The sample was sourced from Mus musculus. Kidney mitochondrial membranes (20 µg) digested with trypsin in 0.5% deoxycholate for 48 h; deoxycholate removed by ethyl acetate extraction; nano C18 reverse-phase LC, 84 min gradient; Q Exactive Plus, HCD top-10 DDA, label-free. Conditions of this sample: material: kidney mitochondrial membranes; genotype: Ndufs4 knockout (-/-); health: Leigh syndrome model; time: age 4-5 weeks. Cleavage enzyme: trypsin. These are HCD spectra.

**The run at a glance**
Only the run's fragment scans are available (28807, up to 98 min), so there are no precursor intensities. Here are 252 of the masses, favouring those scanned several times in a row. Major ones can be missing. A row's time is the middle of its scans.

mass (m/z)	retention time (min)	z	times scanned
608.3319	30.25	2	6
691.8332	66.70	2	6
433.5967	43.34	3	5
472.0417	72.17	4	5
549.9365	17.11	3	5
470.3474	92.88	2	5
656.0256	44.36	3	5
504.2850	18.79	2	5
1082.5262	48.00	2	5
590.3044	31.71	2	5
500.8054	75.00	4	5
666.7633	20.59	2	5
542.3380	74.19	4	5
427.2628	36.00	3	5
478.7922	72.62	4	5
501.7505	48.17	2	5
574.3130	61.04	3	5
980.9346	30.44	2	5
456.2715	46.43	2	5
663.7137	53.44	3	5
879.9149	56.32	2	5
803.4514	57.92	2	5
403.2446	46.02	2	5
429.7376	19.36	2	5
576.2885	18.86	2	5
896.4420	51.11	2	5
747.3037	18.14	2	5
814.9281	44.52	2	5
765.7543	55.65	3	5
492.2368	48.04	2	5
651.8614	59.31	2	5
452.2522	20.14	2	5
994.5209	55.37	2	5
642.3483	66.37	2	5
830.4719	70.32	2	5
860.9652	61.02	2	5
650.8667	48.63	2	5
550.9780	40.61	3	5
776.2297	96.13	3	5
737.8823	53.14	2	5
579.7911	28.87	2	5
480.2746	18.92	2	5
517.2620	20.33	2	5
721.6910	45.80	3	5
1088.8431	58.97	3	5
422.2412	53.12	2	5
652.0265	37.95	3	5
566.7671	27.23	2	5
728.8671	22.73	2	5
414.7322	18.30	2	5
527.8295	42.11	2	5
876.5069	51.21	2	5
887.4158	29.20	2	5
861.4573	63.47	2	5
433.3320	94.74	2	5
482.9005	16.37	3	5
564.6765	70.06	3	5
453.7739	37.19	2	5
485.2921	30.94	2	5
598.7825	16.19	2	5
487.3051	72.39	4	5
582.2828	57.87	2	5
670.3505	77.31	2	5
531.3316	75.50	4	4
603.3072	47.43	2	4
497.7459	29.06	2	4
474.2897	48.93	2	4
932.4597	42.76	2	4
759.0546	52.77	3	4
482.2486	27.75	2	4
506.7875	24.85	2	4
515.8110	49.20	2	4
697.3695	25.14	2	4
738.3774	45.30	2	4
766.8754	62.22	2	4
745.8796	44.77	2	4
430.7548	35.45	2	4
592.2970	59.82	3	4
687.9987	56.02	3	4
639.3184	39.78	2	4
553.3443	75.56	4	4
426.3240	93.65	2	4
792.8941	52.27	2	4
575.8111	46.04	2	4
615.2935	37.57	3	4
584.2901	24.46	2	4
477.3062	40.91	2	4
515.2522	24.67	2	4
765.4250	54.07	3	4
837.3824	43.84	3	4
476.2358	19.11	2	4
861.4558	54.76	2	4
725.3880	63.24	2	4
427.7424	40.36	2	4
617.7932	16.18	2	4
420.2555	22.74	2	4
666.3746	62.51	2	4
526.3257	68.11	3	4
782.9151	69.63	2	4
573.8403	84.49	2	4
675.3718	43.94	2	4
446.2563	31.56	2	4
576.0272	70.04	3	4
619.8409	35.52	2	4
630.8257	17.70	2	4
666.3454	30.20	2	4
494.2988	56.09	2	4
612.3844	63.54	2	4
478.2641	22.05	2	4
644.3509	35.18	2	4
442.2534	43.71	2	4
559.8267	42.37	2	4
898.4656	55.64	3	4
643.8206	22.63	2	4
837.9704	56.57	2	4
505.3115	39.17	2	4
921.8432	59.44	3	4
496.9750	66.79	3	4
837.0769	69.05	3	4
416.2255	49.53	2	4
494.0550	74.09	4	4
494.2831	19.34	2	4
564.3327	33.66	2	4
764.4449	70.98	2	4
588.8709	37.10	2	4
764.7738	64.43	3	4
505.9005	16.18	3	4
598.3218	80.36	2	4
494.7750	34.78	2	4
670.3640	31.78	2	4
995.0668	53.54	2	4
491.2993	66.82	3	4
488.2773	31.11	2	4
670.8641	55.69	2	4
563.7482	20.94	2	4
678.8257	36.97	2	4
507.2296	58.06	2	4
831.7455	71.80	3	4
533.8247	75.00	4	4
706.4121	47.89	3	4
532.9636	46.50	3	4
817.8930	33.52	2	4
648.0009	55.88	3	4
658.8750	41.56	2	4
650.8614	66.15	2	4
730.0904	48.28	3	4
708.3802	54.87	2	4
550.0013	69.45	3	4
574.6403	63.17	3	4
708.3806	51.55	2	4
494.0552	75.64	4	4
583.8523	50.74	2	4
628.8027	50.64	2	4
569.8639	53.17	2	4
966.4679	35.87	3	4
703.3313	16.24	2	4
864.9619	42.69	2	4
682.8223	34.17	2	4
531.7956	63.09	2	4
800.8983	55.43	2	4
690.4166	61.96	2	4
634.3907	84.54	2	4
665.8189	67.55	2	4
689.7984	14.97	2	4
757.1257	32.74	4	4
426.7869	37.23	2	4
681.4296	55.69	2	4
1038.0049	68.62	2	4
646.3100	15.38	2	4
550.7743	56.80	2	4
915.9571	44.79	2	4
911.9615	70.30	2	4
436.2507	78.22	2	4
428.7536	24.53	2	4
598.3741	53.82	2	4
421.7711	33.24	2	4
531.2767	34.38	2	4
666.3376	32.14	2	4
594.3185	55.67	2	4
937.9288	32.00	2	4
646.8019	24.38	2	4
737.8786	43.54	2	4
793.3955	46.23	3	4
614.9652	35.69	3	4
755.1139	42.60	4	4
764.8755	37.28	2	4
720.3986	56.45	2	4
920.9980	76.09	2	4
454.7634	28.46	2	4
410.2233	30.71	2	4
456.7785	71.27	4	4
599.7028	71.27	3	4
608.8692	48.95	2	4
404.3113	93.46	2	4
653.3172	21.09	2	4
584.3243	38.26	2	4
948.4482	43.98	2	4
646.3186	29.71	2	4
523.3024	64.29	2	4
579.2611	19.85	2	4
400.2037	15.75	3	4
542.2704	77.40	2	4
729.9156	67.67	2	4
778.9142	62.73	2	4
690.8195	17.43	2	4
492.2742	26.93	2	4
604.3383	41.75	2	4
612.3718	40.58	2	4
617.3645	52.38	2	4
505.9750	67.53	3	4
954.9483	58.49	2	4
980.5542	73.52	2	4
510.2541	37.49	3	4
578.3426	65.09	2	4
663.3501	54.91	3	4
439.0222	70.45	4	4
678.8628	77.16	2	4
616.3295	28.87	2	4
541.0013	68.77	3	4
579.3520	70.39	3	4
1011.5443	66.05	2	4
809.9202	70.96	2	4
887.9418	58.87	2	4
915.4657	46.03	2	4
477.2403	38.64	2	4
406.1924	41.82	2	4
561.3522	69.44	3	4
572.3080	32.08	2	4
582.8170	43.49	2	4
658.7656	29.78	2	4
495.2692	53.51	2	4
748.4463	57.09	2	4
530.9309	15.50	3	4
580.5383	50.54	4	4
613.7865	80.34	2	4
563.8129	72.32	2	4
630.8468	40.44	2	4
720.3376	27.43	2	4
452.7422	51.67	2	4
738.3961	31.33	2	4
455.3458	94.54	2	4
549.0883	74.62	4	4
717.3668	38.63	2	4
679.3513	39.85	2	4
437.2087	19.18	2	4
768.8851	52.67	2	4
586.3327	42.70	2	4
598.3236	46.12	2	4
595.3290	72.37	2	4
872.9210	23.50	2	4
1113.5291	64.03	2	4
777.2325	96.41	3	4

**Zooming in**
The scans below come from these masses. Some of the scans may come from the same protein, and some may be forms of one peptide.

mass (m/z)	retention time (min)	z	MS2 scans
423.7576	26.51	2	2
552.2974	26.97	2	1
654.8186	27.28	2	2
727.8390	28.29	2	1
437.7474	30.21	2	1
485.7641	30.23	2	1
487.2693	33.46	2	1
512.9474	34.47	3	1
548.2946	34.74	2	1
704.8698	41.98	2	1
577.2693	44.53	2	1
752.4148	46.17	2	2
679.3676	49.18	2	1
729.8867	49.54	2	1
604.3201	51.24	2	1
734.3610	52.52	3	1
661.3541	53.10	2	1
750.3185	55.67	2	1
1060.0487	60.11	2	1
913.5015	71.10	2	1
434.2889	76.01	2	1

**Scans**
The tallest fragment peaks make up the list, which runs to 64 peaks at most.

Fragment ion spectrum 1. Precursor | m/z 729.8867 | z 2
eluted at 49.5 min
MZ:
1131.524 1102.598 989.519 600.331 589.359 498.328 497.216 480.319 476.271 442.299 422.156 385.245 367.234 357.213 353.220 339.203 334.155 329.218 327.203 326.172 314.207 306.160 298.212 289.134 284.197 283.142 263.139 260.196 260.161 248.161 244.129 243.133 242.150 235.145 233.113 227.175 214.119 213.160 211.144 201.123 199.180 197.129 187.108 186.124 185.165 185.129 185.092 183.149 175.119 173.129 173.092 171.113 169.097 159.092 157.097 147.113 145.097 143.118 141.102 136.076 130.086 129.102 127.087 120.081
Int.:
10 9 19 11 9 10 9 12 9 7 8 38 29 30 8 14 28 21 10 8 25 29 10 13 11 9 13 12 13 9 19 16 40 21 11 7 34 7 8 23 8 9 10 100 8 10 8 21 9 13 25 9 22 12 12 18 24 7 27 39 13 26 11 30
Annotated peaks: y1+ +K 147.113; y2+ +L 260.196; y4+ +SE 476.271; y5+ +L 589.359; y9+ 989.519; y10+ +L 1102.598; y11++ +P 600.331; b2+ +TA 173.092; y1-H2O+ 129.102; y1-NH3+ 130.086; a2+ 145.097
Candidates:
* TASPLDDAVLSELK (prob. 90%)

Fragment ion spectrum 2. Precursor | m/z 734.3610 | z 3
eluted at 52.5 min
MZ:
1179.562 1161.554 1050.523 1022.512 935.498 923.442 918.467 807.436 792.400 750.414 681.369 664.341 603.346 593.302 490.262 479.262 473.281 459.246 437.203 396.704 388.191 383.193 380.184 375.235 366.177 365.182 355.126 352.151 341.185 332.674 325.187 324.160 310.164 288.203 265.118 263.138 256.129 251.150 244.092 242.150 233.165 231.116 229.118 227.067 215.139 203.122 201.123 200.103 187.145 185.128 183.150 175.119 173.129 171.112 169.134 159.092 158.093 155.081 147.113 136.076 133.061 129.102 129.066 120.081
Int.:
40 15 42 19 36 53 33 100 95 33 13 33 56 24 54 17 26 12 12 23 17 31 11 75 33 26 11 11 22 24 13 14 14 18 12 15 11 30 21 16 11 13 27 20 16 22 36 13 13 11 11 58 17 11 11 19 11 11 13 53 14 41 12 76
Annotated peaks: y1+ +R 175.119; y2+ +L 288.203; y3+ +S 375.235; y4+ +D 490.262; y5+ +L 603.346; y6+ +F 750.414; y7+ +G 807.436; y8+ +Q 935.498; y9+ +D 1050.523; y10+ +E 1179.562; b2+ +LH 251.150; b3+ +D 366.177; b4+ +I 479.262; b5+ +N 593.302; b6+ +A 664.341; b6++ 332.674; b7+ +Q 792.400; b7++ 396.704; b8+ +M 923.442; b9+ +V 1022.512; y1-NH3+ 158.093; y8-H2O++ 459.246; y10-H2O+ 1161.554; b6-NH3++ 324.160; b7-NH3++ 388.191; SL-CO internal 173.129; AQ internal 200.103; SL internal 201.123; MV-CO internal 203.122; DI internal 229.118; MV internal 231.116; DQ internal 244.092; imm. F 120.081
Candidates:
* LHDINAQMVEDQGFLDSLR (prob. 99%)

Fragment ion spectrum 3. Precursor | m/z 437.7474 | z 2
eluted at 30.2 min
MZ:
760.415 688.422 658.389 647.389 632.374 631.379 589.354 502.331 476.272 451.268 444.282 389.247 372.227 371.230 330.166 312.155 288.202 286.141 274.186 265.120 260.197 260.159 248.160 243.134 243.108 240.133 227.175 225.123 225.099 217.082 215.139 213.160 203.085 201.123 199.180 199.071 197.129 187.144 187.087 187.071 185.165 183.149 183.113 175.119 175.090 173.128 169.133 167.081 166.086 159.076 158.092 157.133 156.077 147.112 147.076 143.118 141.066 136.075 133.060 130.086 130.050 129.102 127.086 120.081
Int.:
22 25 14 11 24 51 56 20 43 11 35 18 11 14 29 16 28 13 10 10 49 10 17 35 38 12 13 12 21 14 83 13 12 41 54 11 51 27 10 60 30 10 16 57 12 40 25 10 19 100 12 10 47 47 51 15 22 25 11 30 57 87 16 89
Relative to scan 1, the neutral mass is about 584.28 Da lighter. The peaks in common include scan 1's y1+, y2+, y4+ and y5+.
Annotated peaks: y1+ +K 147.112; y2+ +L 260.197; y4+ +SE 476.272; y5+ +L 589.354; y6+ +V 688.422; b2+ +DA 187.071; b3+ +V 286.141; y1-H2O+ 129.102; y1-NH3+ 130.086; y3-H2O+ 371.230; a2+ 159.076; LSE-H2O internal 312.155; LSE internal 330.166
Candidates:
* DAVLSELK (prob. 99%)

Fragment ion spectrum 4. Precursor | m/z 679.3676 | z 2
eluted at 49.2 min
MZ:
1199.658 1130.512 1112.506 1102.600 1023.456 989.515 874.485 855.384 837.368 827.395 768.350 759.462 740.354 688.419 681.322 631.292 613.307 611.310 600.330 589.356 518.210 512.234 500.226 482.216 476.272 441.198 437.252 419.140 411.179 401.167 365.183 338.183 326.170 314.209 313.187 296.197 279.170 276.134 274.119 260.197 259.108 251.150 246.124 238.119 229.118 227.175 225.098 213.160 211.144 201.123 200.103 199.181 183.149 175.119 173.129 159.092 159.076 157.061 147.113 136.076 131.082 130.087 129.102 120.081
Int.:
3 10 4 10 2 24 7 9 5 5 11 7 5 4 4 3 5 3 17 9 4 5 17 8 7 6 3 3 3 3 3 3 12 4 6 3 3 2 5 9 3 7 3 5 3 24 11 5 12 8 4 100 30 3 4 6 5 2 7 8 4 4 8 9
Relative to scan 1, this peptide measures about 101.04 Da lighter. Recurring here: that scan's y1+, y2+, y4+, y5+, y9+, y10+ and y11++.
Annotated peaks: y1+ +K 147.113; y2+ +L 260.197; y4+ +SE 476.272; y5+ +L 589.356; y6+ +V 688.419; y7+ +A 759.462; y8+ +D 874.485; y9+ +D 989.515; y10+ +L 1102.600; y11+ +P 1199.658; y11++ 600.330; b2+ +AS 159.076; y1-H2O+ 129.102; y1-NH3+ 130.087; b3-H2O+ 238.119; a2+ 131.082; PLD internal 326.170; DDAV internal 401.167; PLDD internal 441.198; PLDDA internal 512.234
Candidates:
* ASPLDDAVLSELK (prob. 99%)

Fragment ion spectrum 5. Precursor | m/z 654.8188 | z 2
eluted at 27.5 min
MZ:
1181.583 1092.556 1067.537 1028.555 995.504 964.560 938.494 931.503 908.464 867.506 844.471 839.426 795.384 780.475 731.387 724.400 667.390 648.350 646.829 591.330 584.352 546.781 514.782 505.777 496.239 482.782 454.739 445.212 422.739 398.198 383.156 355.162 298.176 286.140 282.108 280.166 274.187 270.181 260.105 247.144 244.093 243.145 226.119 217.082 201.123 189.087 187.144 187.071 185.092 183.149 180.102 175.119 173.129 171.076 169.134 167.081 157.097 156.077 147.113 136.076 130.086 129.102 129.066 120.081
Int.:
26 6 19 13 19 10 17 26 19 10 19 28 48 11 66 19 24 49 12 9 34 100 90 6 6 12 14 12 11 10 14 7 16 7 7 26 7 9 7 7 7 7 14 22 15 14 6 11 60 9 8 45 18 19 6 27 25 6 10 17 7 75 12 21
Annotated peaks: y1+ +R 175.119; y2+ +V 274.187; y5+ +GM[+15.9949]I 591.330; y6+ +G 648.350; y7+ +M[+15.9949] 795.384; y7++ 398.198; y8+ +I 908.464; y8++ 454.739; y9+ +S 995.504; y10+ +P 1092.556; y10++ 546.781; b2+ +TD 217.082; y6-CH4SO+ 584.352; y7-CH4SO+ 731.387; y8-CH4SO+ 844.471; y8-CH4SO++ 422.739; y9-CH4SO+ 931.503; y10-CH4SO+ 1028.555; y10-CH4SO++ 514.782; b4-H2O+ 383.156; b5-H2O+ 496.239; a2+ 189.087; a3+ 286.140; PSI-H2O internal 280.166; PSI internal 298.176; PSIM[+15.9949] internal 445.212
Candidates:
* TDPSIM[+15.9949]GGM[+15.9949]IVR (prob. 99%)

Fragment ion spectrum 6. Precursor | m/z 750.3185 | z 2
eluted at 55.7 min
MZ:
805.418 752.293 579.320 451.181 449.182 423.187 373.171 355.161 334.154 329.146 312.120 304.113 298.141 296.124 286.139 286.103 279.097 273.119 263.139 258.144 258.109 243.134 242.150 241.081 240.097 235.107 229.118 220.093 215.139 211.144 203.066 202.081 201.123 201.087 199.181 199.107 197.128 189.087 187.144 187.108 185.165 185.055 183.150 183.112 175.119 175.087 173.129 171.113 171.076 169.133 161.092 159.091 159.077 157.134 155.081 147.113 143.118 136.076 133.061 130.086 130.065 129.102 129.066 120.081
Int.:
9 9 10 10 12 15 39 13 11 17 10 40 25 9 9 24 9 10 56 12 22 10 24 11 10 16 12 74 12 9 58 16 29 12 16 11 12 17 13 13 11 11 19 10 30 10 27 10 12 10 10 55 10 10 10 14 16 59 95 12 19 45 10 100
Annotated peaks: y1+ +N 133.061; y2+ +S 220.093; b2+ +TS 189.087; b3+ +D 304.113; b4+ +F 451.181; b6+ +WD 752.293; y2-H2O+ 202.081; y2-NH3+ 203.066; y3-H2O+ 273.119; b2-H2O+ 171.076; b3-H2O+ 286.103; a2+ 161.092; a4+ 423.187; QEA internal 329.146; DFW internal 449.182; imm. F 120.081; imm. W 159.091
Candidates:
* TSDFWDSLQEASN (prob. 99%)

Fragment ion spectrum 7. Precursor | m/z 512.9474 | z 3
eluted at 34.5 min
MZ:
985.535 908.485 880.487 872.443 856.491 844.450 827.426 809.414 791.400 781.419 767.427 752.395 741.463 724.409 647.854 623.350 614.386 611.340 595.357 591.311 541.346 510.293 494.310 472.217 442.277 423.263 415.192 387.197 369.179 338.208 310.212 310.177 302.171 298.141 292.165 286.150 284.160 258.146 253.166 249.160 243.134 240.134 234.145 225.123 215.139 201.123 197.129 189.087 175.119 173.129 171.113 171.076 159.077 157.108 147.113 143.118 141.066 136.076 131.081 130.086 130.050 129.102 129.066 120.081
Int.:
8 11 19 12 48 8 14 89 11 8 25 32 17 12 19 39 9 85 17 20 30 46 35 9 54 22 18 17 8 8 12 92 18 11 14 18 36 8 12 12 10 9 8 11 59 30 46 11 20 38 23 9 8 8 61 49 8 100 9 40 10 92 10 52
Annotated peaks: y1+ +K 147.113; y2+ +Y 310.177; y3+ +L 423.263; y4+ +S 510.293; y5+ +T 611.340; y7+ +GV 767.427; y10++ +REE 591.311; y11++ +I 647.854; b2+ +EL 243.134; b7+ 827.426; y1-H2O+ 129.102; y1-NH3+ 130.086; y2-H2O+ 292.165; b2-H2O+ 225.123; b3-H2O+ 338.208; b4-H2O+ 494.310; b5-H2O+ 623.350; b6-H2O+ 752.395; b7-H2O+ 809.414; b8-H2O+ 908.485; a2+ 215.139; TS-H2O internal 171.076; VT-CO internal 173.129; TS internal 189.087; VT internal 201.123; GVT-H2O internal 240.134; GVT internal 258.146; TSL-H2O internal 284.160; RE internal 286.150; TSL internal 302.171; REE internal 415.192; REEG internal 472.217; imm. Y 136.076
Candidates:
* ELIREEGVTSLYK (prob. 99%)
Further peaks fit a co-eluting peptide: AVDSLVPIGR (2+), giving b2+ 171.113; y1+ 175.119; y4+ 442.277; y5+ 541.346; y7+ 741.463; y8+ 856.491

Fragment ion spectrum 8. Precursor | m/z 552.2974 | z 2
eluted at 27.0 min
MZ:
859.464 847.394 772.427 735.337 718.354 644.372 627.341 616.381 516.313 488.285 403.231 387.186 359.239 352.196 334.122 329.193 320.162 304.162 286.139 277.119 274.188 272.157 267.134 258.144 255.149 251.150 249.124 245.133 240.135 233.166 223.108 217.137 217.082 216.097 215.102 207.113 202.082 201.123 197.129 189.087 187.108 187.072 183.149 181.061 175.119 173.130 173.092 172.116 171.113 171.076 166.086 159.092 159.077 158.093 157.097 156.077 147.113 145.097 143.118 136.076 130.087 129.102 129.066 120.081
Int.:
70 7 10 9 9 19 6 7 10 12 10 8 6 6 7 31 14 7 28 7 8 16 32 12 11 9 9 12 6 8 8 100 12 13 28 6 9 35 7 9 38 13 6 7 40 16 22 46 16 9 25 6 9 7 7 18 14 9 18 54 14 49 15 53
Annotated peaks: y1+ +R 175.119; y2+ +E 304.162; y3+ +V 403.231; y4+ +L 516.313; y5+ +Q 644.372; y6+ +Q 772.427; y7+ +S 859.464; b2+ +MI 245.133; y1-NH3+ 158.093; y5-NH3+ 627.341; a2+ 217.137
Candidates:
* MISQQLVER (prob. 99%)

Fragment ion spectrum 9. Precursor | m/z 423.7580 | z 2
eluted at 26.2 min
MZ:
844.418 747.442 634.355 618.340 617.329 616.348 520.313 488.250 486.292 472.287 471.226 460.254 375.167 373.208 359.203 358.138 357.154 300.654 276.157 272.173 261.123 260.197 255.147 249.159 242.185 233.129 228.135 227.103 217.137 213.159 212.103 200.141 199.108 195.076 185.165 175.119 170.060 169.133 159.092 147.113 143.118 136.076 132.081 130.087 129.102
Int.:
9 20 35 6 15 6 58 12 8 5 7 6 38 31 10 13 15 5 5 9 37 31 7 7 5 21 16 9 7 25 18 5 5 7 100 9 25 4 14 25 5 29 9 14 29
Annotated peaks: y1+ +K 147.113; y2+ +I 260.197; y4+ +PY 520.313; y5+ +N 634.355; y6+ +L 747.442; b2+ +VL 213.159; y1-H2O+ 129.102; y1-NH3+ 130.087; y2-H2O+ 242.185; y5-NH3+ 617.329; a2+ 185.165; LN-CO internal 200.141; NP internal 212.103; LN internal 228.135; PY-CO internal 233.129; PY internal 261.123; NPY internal 375.167; LNPY internal 488.250; imm. Y 136.076
Candidates:
* VLNPYIK (prob. 99%)

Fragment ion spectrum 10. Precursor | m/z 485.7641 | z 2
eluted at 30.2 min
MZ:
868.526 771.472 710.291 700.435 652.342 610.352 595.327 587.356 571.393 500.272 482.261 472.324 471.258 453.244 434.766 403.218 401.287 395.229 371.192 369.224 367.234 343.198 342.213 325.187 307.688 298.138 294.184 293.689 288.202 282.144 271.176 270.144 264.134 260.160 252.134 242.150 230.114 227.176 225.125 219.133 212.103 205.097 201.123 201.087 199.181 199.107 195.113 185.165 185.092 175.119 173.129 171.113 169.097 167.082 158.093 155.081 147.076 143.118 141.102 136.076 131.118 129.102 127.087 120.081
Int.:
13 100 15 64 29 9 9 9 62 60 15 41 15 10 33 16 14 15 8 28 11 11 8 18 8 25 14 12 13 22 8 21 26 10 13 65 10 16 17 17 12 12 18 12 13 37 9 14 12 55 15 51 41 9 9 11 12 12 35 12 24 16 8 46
Annotated peaks: y2+ +LS 219.133; y4+ +PS 403.218; y5+ +P 500.272; b2+ +LQ 242.150; b3+ +T 343.198; b4+ +Q 471.258; y2-H2O+ 201.123; y5-H2O+ 482.261; b2-NH3+ 225.125; b3-H2O+ 325.187; b4-H2O+ 453.244
Candidates:
* LQTQPPSLS (prob. 99%)

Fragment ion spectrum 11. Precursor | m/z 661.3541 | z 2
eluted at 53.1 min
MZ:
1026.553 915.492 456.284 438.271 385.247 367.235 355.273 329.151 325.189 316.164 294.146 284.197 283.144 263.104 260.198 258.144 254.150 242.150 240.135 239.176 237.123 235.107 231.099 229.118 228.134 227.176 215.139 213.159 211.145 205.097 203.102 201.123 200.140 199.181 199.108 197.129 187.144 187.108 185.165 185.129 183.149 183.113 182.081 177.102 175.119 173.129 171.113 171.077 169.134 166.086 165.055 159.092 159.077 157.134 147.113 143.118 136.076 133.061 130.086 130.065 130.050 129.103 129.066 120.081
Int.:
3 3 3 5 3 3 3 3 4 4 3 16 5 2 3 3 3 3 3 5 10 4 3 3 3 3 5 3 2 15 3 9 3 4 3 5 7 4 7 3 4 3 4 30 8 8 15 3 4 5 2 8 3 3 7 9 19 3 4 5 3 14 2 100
Annotated peaks: y2+ +FA 237.123; y3+ +G 294.146; b2+ +VA 171.113; b3+ +L 284.197; a2+ 143.118; GIG internal 228.134; ALVT internal 385.247; imm. F 120.081
Candidates:
* VALVTASTDGIGFA (prob. 50%)

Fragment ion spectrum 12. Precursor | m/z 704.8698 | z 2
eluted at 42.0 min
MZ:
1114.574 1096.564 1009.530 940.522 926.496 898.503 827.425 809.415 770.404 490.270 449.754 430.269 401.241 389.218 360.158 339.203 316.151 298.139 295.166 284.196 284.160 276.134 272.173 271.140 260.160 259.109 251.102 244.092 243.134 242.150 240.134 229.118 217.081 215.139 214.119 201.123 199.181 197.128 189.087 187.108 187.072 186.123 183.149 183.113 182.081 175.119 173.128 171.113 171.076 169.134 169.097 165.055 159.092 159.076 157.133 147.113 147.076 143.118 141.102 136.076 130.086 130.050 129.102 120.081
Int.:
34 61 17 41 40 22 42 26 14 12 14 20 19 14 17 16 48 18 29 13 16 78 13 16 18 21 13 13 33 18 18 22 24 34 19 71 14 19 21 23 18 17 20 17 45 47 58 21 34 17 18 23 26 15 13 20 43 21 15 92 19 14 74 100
Compared with scan 7, this peptide measures about 128.10 Da lighter. The peaks in common include scan 7's b2+ and b7+. Moved by the same mass: scan 7's y2+ to 182.081 (y1+ here), y3+ to 295.166 (y2+ here).
Annotated peaks: y1+ +Y 182.081; y2+ +L 295.166; b2+ +EL 243.134; b6+ 770.404; b7+ +G 827.425; b8+ +V 926.496; b10+ +TS 1114.574; b7-H2O+ 809.415; b9-H2O+ 1009.530; b10-H2O+ 1096.564; a2+ 215.139; a8+ 898.503; VTSL internal 401.241; imm. Y 136.076
Candidates:
* ELIREEGVTSLY (prob. 99%)

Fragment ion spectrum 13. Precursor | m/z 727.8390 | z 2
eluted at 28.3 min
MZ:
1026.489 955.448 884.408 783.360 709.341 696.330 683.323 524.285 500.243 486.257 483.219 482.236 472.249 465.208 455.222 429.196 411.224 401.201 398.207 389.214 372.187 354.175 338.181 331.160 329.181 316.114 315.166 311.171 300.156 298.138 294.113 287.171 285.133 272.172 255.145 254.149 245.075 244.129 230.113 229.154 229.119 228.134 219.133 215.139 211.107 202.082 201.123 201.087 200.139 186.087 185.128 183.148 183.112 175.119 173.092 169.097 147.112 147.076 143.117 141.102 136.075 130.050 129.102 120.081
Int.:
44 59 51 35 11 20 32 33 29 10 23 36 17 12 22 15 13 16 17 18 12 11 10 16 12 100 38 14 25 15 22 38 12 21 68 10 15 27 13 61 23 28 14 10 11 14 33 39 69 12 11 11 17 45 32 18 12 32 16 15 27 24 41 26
Annotated peaks: y1+ +R 175.119; y2+ +Y 338.181; y4+ +SV 524.285; y6+ +GD 696.330; y7+ +S 783.360; y8+ +T 884.408; y9+ +A 955.448; y10+ +A 1026.489; b2+ +AE 201.087; b3+ +D 316.114; b4+ +L 429.196; b5+ +A 500.243; y13-H2O++ 683.323; a2+ 173.092; a4+ 401.201; AAT internal 244.129; DLA internal 300.156; AATS internal 331.160; imm. Y 136.075
Candidates:
* AEDLAATSGDSVYR (prob. 99%)

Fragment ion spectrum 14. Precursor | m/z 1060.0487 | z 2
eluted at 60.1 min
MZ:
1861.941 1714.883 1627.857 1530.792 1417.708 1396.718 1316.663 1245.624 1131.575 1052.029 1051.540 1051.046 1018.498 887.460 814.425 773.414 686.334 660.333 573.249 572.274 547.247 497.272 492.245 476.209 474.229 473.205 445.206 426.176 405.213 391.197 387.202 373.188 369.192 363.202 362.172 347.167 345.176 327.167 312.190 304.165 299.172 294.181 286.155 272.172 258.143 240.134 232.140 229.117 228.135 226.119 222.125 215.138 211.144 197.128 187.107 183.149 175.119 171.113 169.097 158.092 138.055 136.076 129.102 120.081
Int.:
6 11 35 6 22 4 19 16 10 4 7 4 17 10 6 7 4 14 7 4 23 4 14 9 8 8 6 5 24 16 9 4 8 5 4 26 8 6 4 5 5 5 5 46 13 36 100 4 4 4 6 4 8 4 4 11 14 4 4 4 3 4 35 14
Annotated peaks: y1+ +R 175.119; y2+ +G 232.140; y3+ +N[+0.9840] 347.167; y4+ +E 476.209; y5+ +A 547.247; y6+ +L 660.333; y7+ +L 773.414; y8+ +N 887.460; y9+ +M 1018.498; y10+ +L 1131.575; y11+ +N 1245.624; y12+ +A 1316.663; y13+ +T 1417.708; y14+ +L 1530.792; y15+ +P 1627.857; y15++ 814.425; y16+ +S 1714.883; y17+ +F 1861.941; b2+ +EK 258.143; b3+ +F 405.213; b4+ +S 492.245; y1-NH3+ 158.092; b2-H2O+ 240.134; b3-H2O+ 387.202; b5-NH3+ 572.274; prec-H2O++ 1051.046; prec-NH3++ 1051.540; PL-CO internal 183.149; LT-H2O internal 197.128; PL internal 211.144; LT internal 215.138; NL internal 228.135; PLT-H2O internal 294.181; ANL internal 299.172; PLT internal 312.190; KFS internal 363.202; PLTAN internal 497.272; imm. F 120.081
Candidates:
* EKFSPLTANLMNLLAEN[+0.9840]GR (prob. 99%)

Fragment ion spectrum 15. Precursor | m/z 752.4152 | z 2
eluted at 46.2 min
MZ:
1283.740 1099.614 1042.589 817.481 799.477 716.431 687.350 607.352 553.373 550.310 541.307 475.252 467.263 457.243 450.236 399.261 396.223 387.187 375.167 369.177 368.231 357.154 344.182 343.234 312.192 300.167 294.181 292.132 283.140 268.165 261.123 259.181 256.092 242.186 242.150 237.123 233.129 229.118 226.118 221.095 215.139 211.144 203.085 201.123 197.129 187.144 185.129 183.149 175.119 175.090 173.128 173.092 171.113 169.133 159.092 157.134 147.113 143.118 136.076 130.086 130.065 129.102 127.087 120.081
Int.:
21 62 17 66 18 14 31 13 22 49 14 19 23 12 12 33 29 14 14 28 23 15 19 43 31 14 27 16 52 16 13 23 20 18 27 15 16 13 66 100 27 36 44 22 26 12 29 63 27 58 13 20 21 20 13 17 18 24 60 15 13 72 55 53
Annotated peaks: y2+ +MA 221.095; y3+ +A 292.132; y7+ 687.350; b2+ +KL 242.186; b3+ +T 343.234; b5+ +PI 553.373; b7+ +TY 817.481; b9+ +PQ 1042.589; b10+ +G 1099.614; b10++ 550.310; b12+ +LA 1283.740; y2-H2O+ 203.085; b7-H2O+ 799.477; b10-H2O++ 541.307; GLA internal 242.150; PQG internal 283.140; LTP-H2O internal 294.181; LTP internal 312.192; PQGL internal 396.223; PQGLA internal 467.263; PITY internal 475.252; imm. Y 136.076
Candidates:
* KLTPITYPQGLAMA (prob. 98%)

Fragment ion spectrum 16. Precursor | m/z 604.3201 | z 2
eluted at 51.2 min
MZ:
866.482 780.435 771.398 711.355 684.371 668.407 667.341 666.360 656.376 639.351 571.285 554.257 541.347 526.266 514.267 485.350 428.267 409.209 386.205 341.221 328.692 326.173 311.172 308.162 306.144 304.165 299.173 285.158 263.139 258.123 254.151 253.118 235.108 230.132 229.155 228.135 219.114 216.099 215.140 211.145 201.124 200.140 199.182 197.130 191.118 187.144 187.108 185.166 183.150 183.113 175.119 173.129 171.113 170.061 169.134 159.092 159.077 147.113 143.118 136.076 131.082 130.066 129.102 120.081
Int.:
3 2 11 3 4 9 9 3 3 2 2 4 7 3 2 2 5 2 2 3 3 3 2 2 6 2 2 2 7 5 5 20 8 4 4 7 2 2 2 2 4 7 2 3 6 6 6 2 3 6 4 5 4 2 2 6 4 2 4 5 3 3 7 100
Annotated peaks: y2+ +FS 253.118; b2+ +LG 171.113; b3+ +N 285.158; b4+ +T 386.205; b5+ +Q 514.267; b6+ +G 571.285; b7+ +I 684.371; y2-H2O+ 235.108; y3-H2O+ 306.144; b6-NH3+ 554.257; b7-H2O+ 666.360; b7-NH3+ 667.341; b8-NH3+ 780.435; b9-H2O+ 866.482; a2+ 143.118; a7+ 656.376; SA-CO internal 131.082; SA internal 159.077; IS-CO internal 173.129; IS-H2O internal 183.113; AF-CO internal 191.118; IS internal 201.124; NT internal 216.099; AF internal 219.114; QGI internal 299.173; imm. F 120.081
Candidates:
* LGNTQGIISAFS (prob. 99%)

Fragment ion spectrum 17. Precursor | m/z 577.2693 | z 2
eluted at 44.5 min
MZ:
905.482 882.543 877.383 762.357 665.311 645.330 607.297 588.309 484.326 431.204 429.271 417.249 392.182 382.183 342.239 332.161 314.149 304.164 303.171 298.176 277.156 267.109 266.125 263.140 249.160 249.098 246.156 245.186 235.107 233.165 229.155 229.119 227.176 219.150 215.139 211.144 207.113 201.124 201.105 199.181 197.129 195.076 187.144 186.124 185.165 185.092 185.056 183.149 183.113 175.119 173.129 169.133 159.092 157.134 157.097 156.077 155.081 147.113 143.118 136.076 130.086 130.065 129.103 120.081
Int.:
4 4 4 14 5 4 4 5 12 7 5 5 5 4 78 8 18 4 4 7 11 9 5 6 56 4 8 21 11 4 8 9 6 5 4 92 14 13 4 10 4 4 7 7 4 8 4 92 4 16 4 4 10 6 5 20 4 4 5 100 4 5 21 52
Annotated peaks: y1+ +H 156.077; y3+ +FQ 431.204; y5+ +SF 665.311; y6+ +P 762.357; y7+ +D 877.383; b2+ +YL 277.156; b3+ +D 392.182; y2-H2O+ 266.125; y2-NH3+ 267.109; a2+ 249.160; PSF-H2O internal 314.149; PSF internal 332.161; imm. F 120.081; imm. Y 136.076
Candidates:
* YLDPSFFQH (prob. 65%)

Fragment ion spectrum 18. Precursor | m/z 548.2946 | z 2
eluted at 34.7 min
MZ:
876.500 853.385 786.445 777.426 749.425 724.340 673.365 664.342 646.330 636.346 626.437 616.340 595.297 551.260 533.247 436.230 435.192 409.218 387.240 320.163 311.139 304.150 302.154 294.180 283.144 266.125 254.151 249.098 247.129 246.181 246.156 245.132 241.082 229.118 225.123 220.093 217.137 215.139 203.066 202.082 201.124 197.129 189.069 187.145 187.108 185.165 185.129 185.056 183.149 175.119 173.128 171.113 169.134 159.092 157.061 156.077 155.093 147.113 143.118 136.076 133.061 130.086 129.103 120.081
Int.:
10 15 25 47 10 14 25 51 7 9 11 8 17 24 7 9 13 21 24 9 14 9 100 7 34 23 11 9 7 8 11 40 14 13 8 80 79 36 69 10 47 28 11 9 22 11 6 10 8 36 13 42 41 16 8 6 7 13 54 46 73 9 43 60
Annotated peaks: y1+ +N 133.061; y2+ +S 220.093; b2+ +HQ 266.125; b4+ +GI 436.230; b5+ +D 551.260; b6+ +I 664.342; b7+ +L 777.426; b8+ +V 876.500; y2-H2O+ 202.082; y2-NH3+ 203.066; b2-NH3+ 249.098; b5-H2O+ 533.247; b6-H2O+ 646.330; a6+ 636.346
Candidates:
* HQGIDILVSN (prob. 99%)

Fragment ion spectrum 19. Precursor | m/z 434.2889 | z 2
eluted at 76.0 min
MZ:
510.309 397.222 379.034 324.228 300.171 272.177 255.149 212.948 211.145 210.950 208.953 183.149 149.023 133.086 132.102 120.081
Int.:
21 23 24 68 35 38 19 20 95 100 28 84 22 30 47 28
Annotated peaks: y1+ +L 132.102; b2+ +WL 300.171; b3+ +P 397.222; b4+ +I 510.309; a2+ 272.177; LPI internal 324.228
Candidates:
* WLPIILL (prob. 95%)

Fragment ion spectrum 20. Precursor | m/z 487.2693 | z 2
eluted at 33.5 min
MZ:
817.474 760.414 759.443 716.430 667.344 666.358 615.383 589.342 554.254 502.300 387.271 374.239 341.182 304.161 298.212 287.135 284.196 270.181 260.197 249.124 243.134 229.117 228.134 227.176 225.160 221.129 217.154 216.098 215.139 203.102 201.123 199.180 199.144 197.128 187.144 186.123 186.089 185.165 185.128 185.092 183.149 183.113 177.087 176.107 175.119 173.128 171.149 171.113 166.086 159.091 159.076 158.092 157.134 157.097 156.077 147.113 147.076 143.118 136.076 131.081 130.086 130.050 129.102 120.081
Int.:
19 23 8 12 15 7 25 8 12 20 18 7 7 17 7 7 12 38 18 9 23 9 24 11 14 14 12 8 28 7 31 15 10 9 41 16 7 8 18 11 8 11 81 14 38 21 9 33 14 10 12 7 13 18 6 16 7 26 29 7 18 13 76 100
Annotated peaks: y2+ +SA 177.087; b2+ +LG 171.113; y2-H2O+ 159.076; b6-NH3+ 554.254; b7-H2O+ 666.358; b7-NH3+ 667.344; a2+ 143.118
Candidates:
* LGNTQGIISA (prob. 45%)

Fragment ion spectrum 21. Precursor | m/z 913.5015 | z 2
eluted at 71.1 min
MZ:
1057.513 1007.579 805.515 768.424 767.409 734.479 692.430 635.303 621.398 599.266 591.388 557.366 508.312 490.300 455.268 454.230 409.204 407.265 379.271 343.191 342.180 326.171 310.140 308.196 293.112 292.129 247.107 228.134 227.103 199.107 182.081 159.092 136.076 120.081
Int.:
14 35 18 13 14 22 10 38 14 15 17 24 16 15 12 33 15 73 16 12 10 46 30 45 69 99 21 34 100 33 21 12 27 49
Annotated peaks: y1+ +Y 182.081; y2+ +Q 310.140; y3+ +V 409.204; y5+ +PE 635.303; b6+ 591.388; b7+ +T 692.430; b8+ +L 805.515; y2-H2O+ 292.129; y2-NH3+ 293.112; PPL internal 308.196; PEV internal 326.171; PPLV internal 407.265; PEVQ internal 454.230; PPLVT internal 508.312; PPLVTL internal 621.398; imm. Y 136.076
Candidates:
* LAPPLVTLLSGEPEVQY (prob. 90%)

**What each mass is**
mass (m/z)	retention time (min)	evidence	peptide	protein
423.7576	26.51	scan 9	VLNPYIK	Atp5po
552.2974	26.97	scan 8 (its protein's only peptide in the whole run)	MISQQLVER	Mpv17 (rests on one peptide)
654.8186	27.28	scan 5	TDPSIM[+15.9949]GGM[+15.9949]IVR	Atp5po
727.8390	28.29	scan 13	AEDLAATSGDSVYR	Enpep
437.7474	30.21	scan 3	DAVLSELK	Atp5po
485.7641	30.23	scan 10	LQTQPPSLS	Slc25a20
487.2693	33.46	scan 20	LGNTQGIISA (only a guess)	Atp5po, if the peptide is right
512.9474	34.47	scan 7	ELIREEGVTSLYK	Slc25a20
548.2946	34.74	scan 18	HQGIDILVSN	Dhrs4
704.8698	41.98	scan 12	ELIREEGVTSLY	Slc25a20
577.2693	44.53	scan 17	YLDPSFFQH (uncertain)	Tm9sf3, if the peptide is right
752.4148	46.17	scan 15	KLTPITYPQGLAMA	Rac1
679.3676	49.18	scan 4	ASPLDDAVLSELK	Atp5po
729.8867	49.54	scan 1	TASPLDDAVLSELK	Atp5po
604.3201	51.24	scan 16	LGNTQGIISAFS	Atp5po
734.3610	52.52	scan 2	LHDINAQMVEDQGFLDSLR	Ap2b1
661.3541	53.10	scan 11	VALVTASTDGIGFA (uncertain)	Dhrs4, if the peptide is right
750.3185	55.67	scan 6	TSDFWDSLQEASN	Enpep
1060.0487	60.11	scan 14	EKFSPLTANLMNLLAEN[+0.9840]GR	Atp5po
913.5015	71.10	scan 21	LAPPLVTLLSGEPEVQY	Ap2b1
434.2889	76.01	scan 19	WLPIILL	Nudt19 (or a close relative)

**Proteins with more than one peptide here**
- Scans 1, 3, 4, 5, 9, 14 and 16: 7 peptides of ATP synthase peripheral stalk subunit OSCP, mitochondrial (Atp5po, Q9DB20). These scans cover residues 78-84, 99-129, 145-158 and 177-188 of its 213 residues. Scan 20 may belong here too.
- Scans 2 and 21: 2 peptides of AP-2 complex subunit beta (Ap2b1, Q9DBG3). These scans cover residues 148-166 and 284-300 of its 937 residues.
- Scans 6 and 13: 2 peptides of Glutamyl aminopeptidase (Enpep, P16406). These scans cover residues 166-179 and 508-520 of its 945 residues.
- Scans 7, 10 and 12: 3 peptides of Mitochondrial carnitine/acylcarnitine carrier protein (Slc25a20, Q9Z2Z6). These scans cover residues 38-46 and 255-267 of its 301 residues.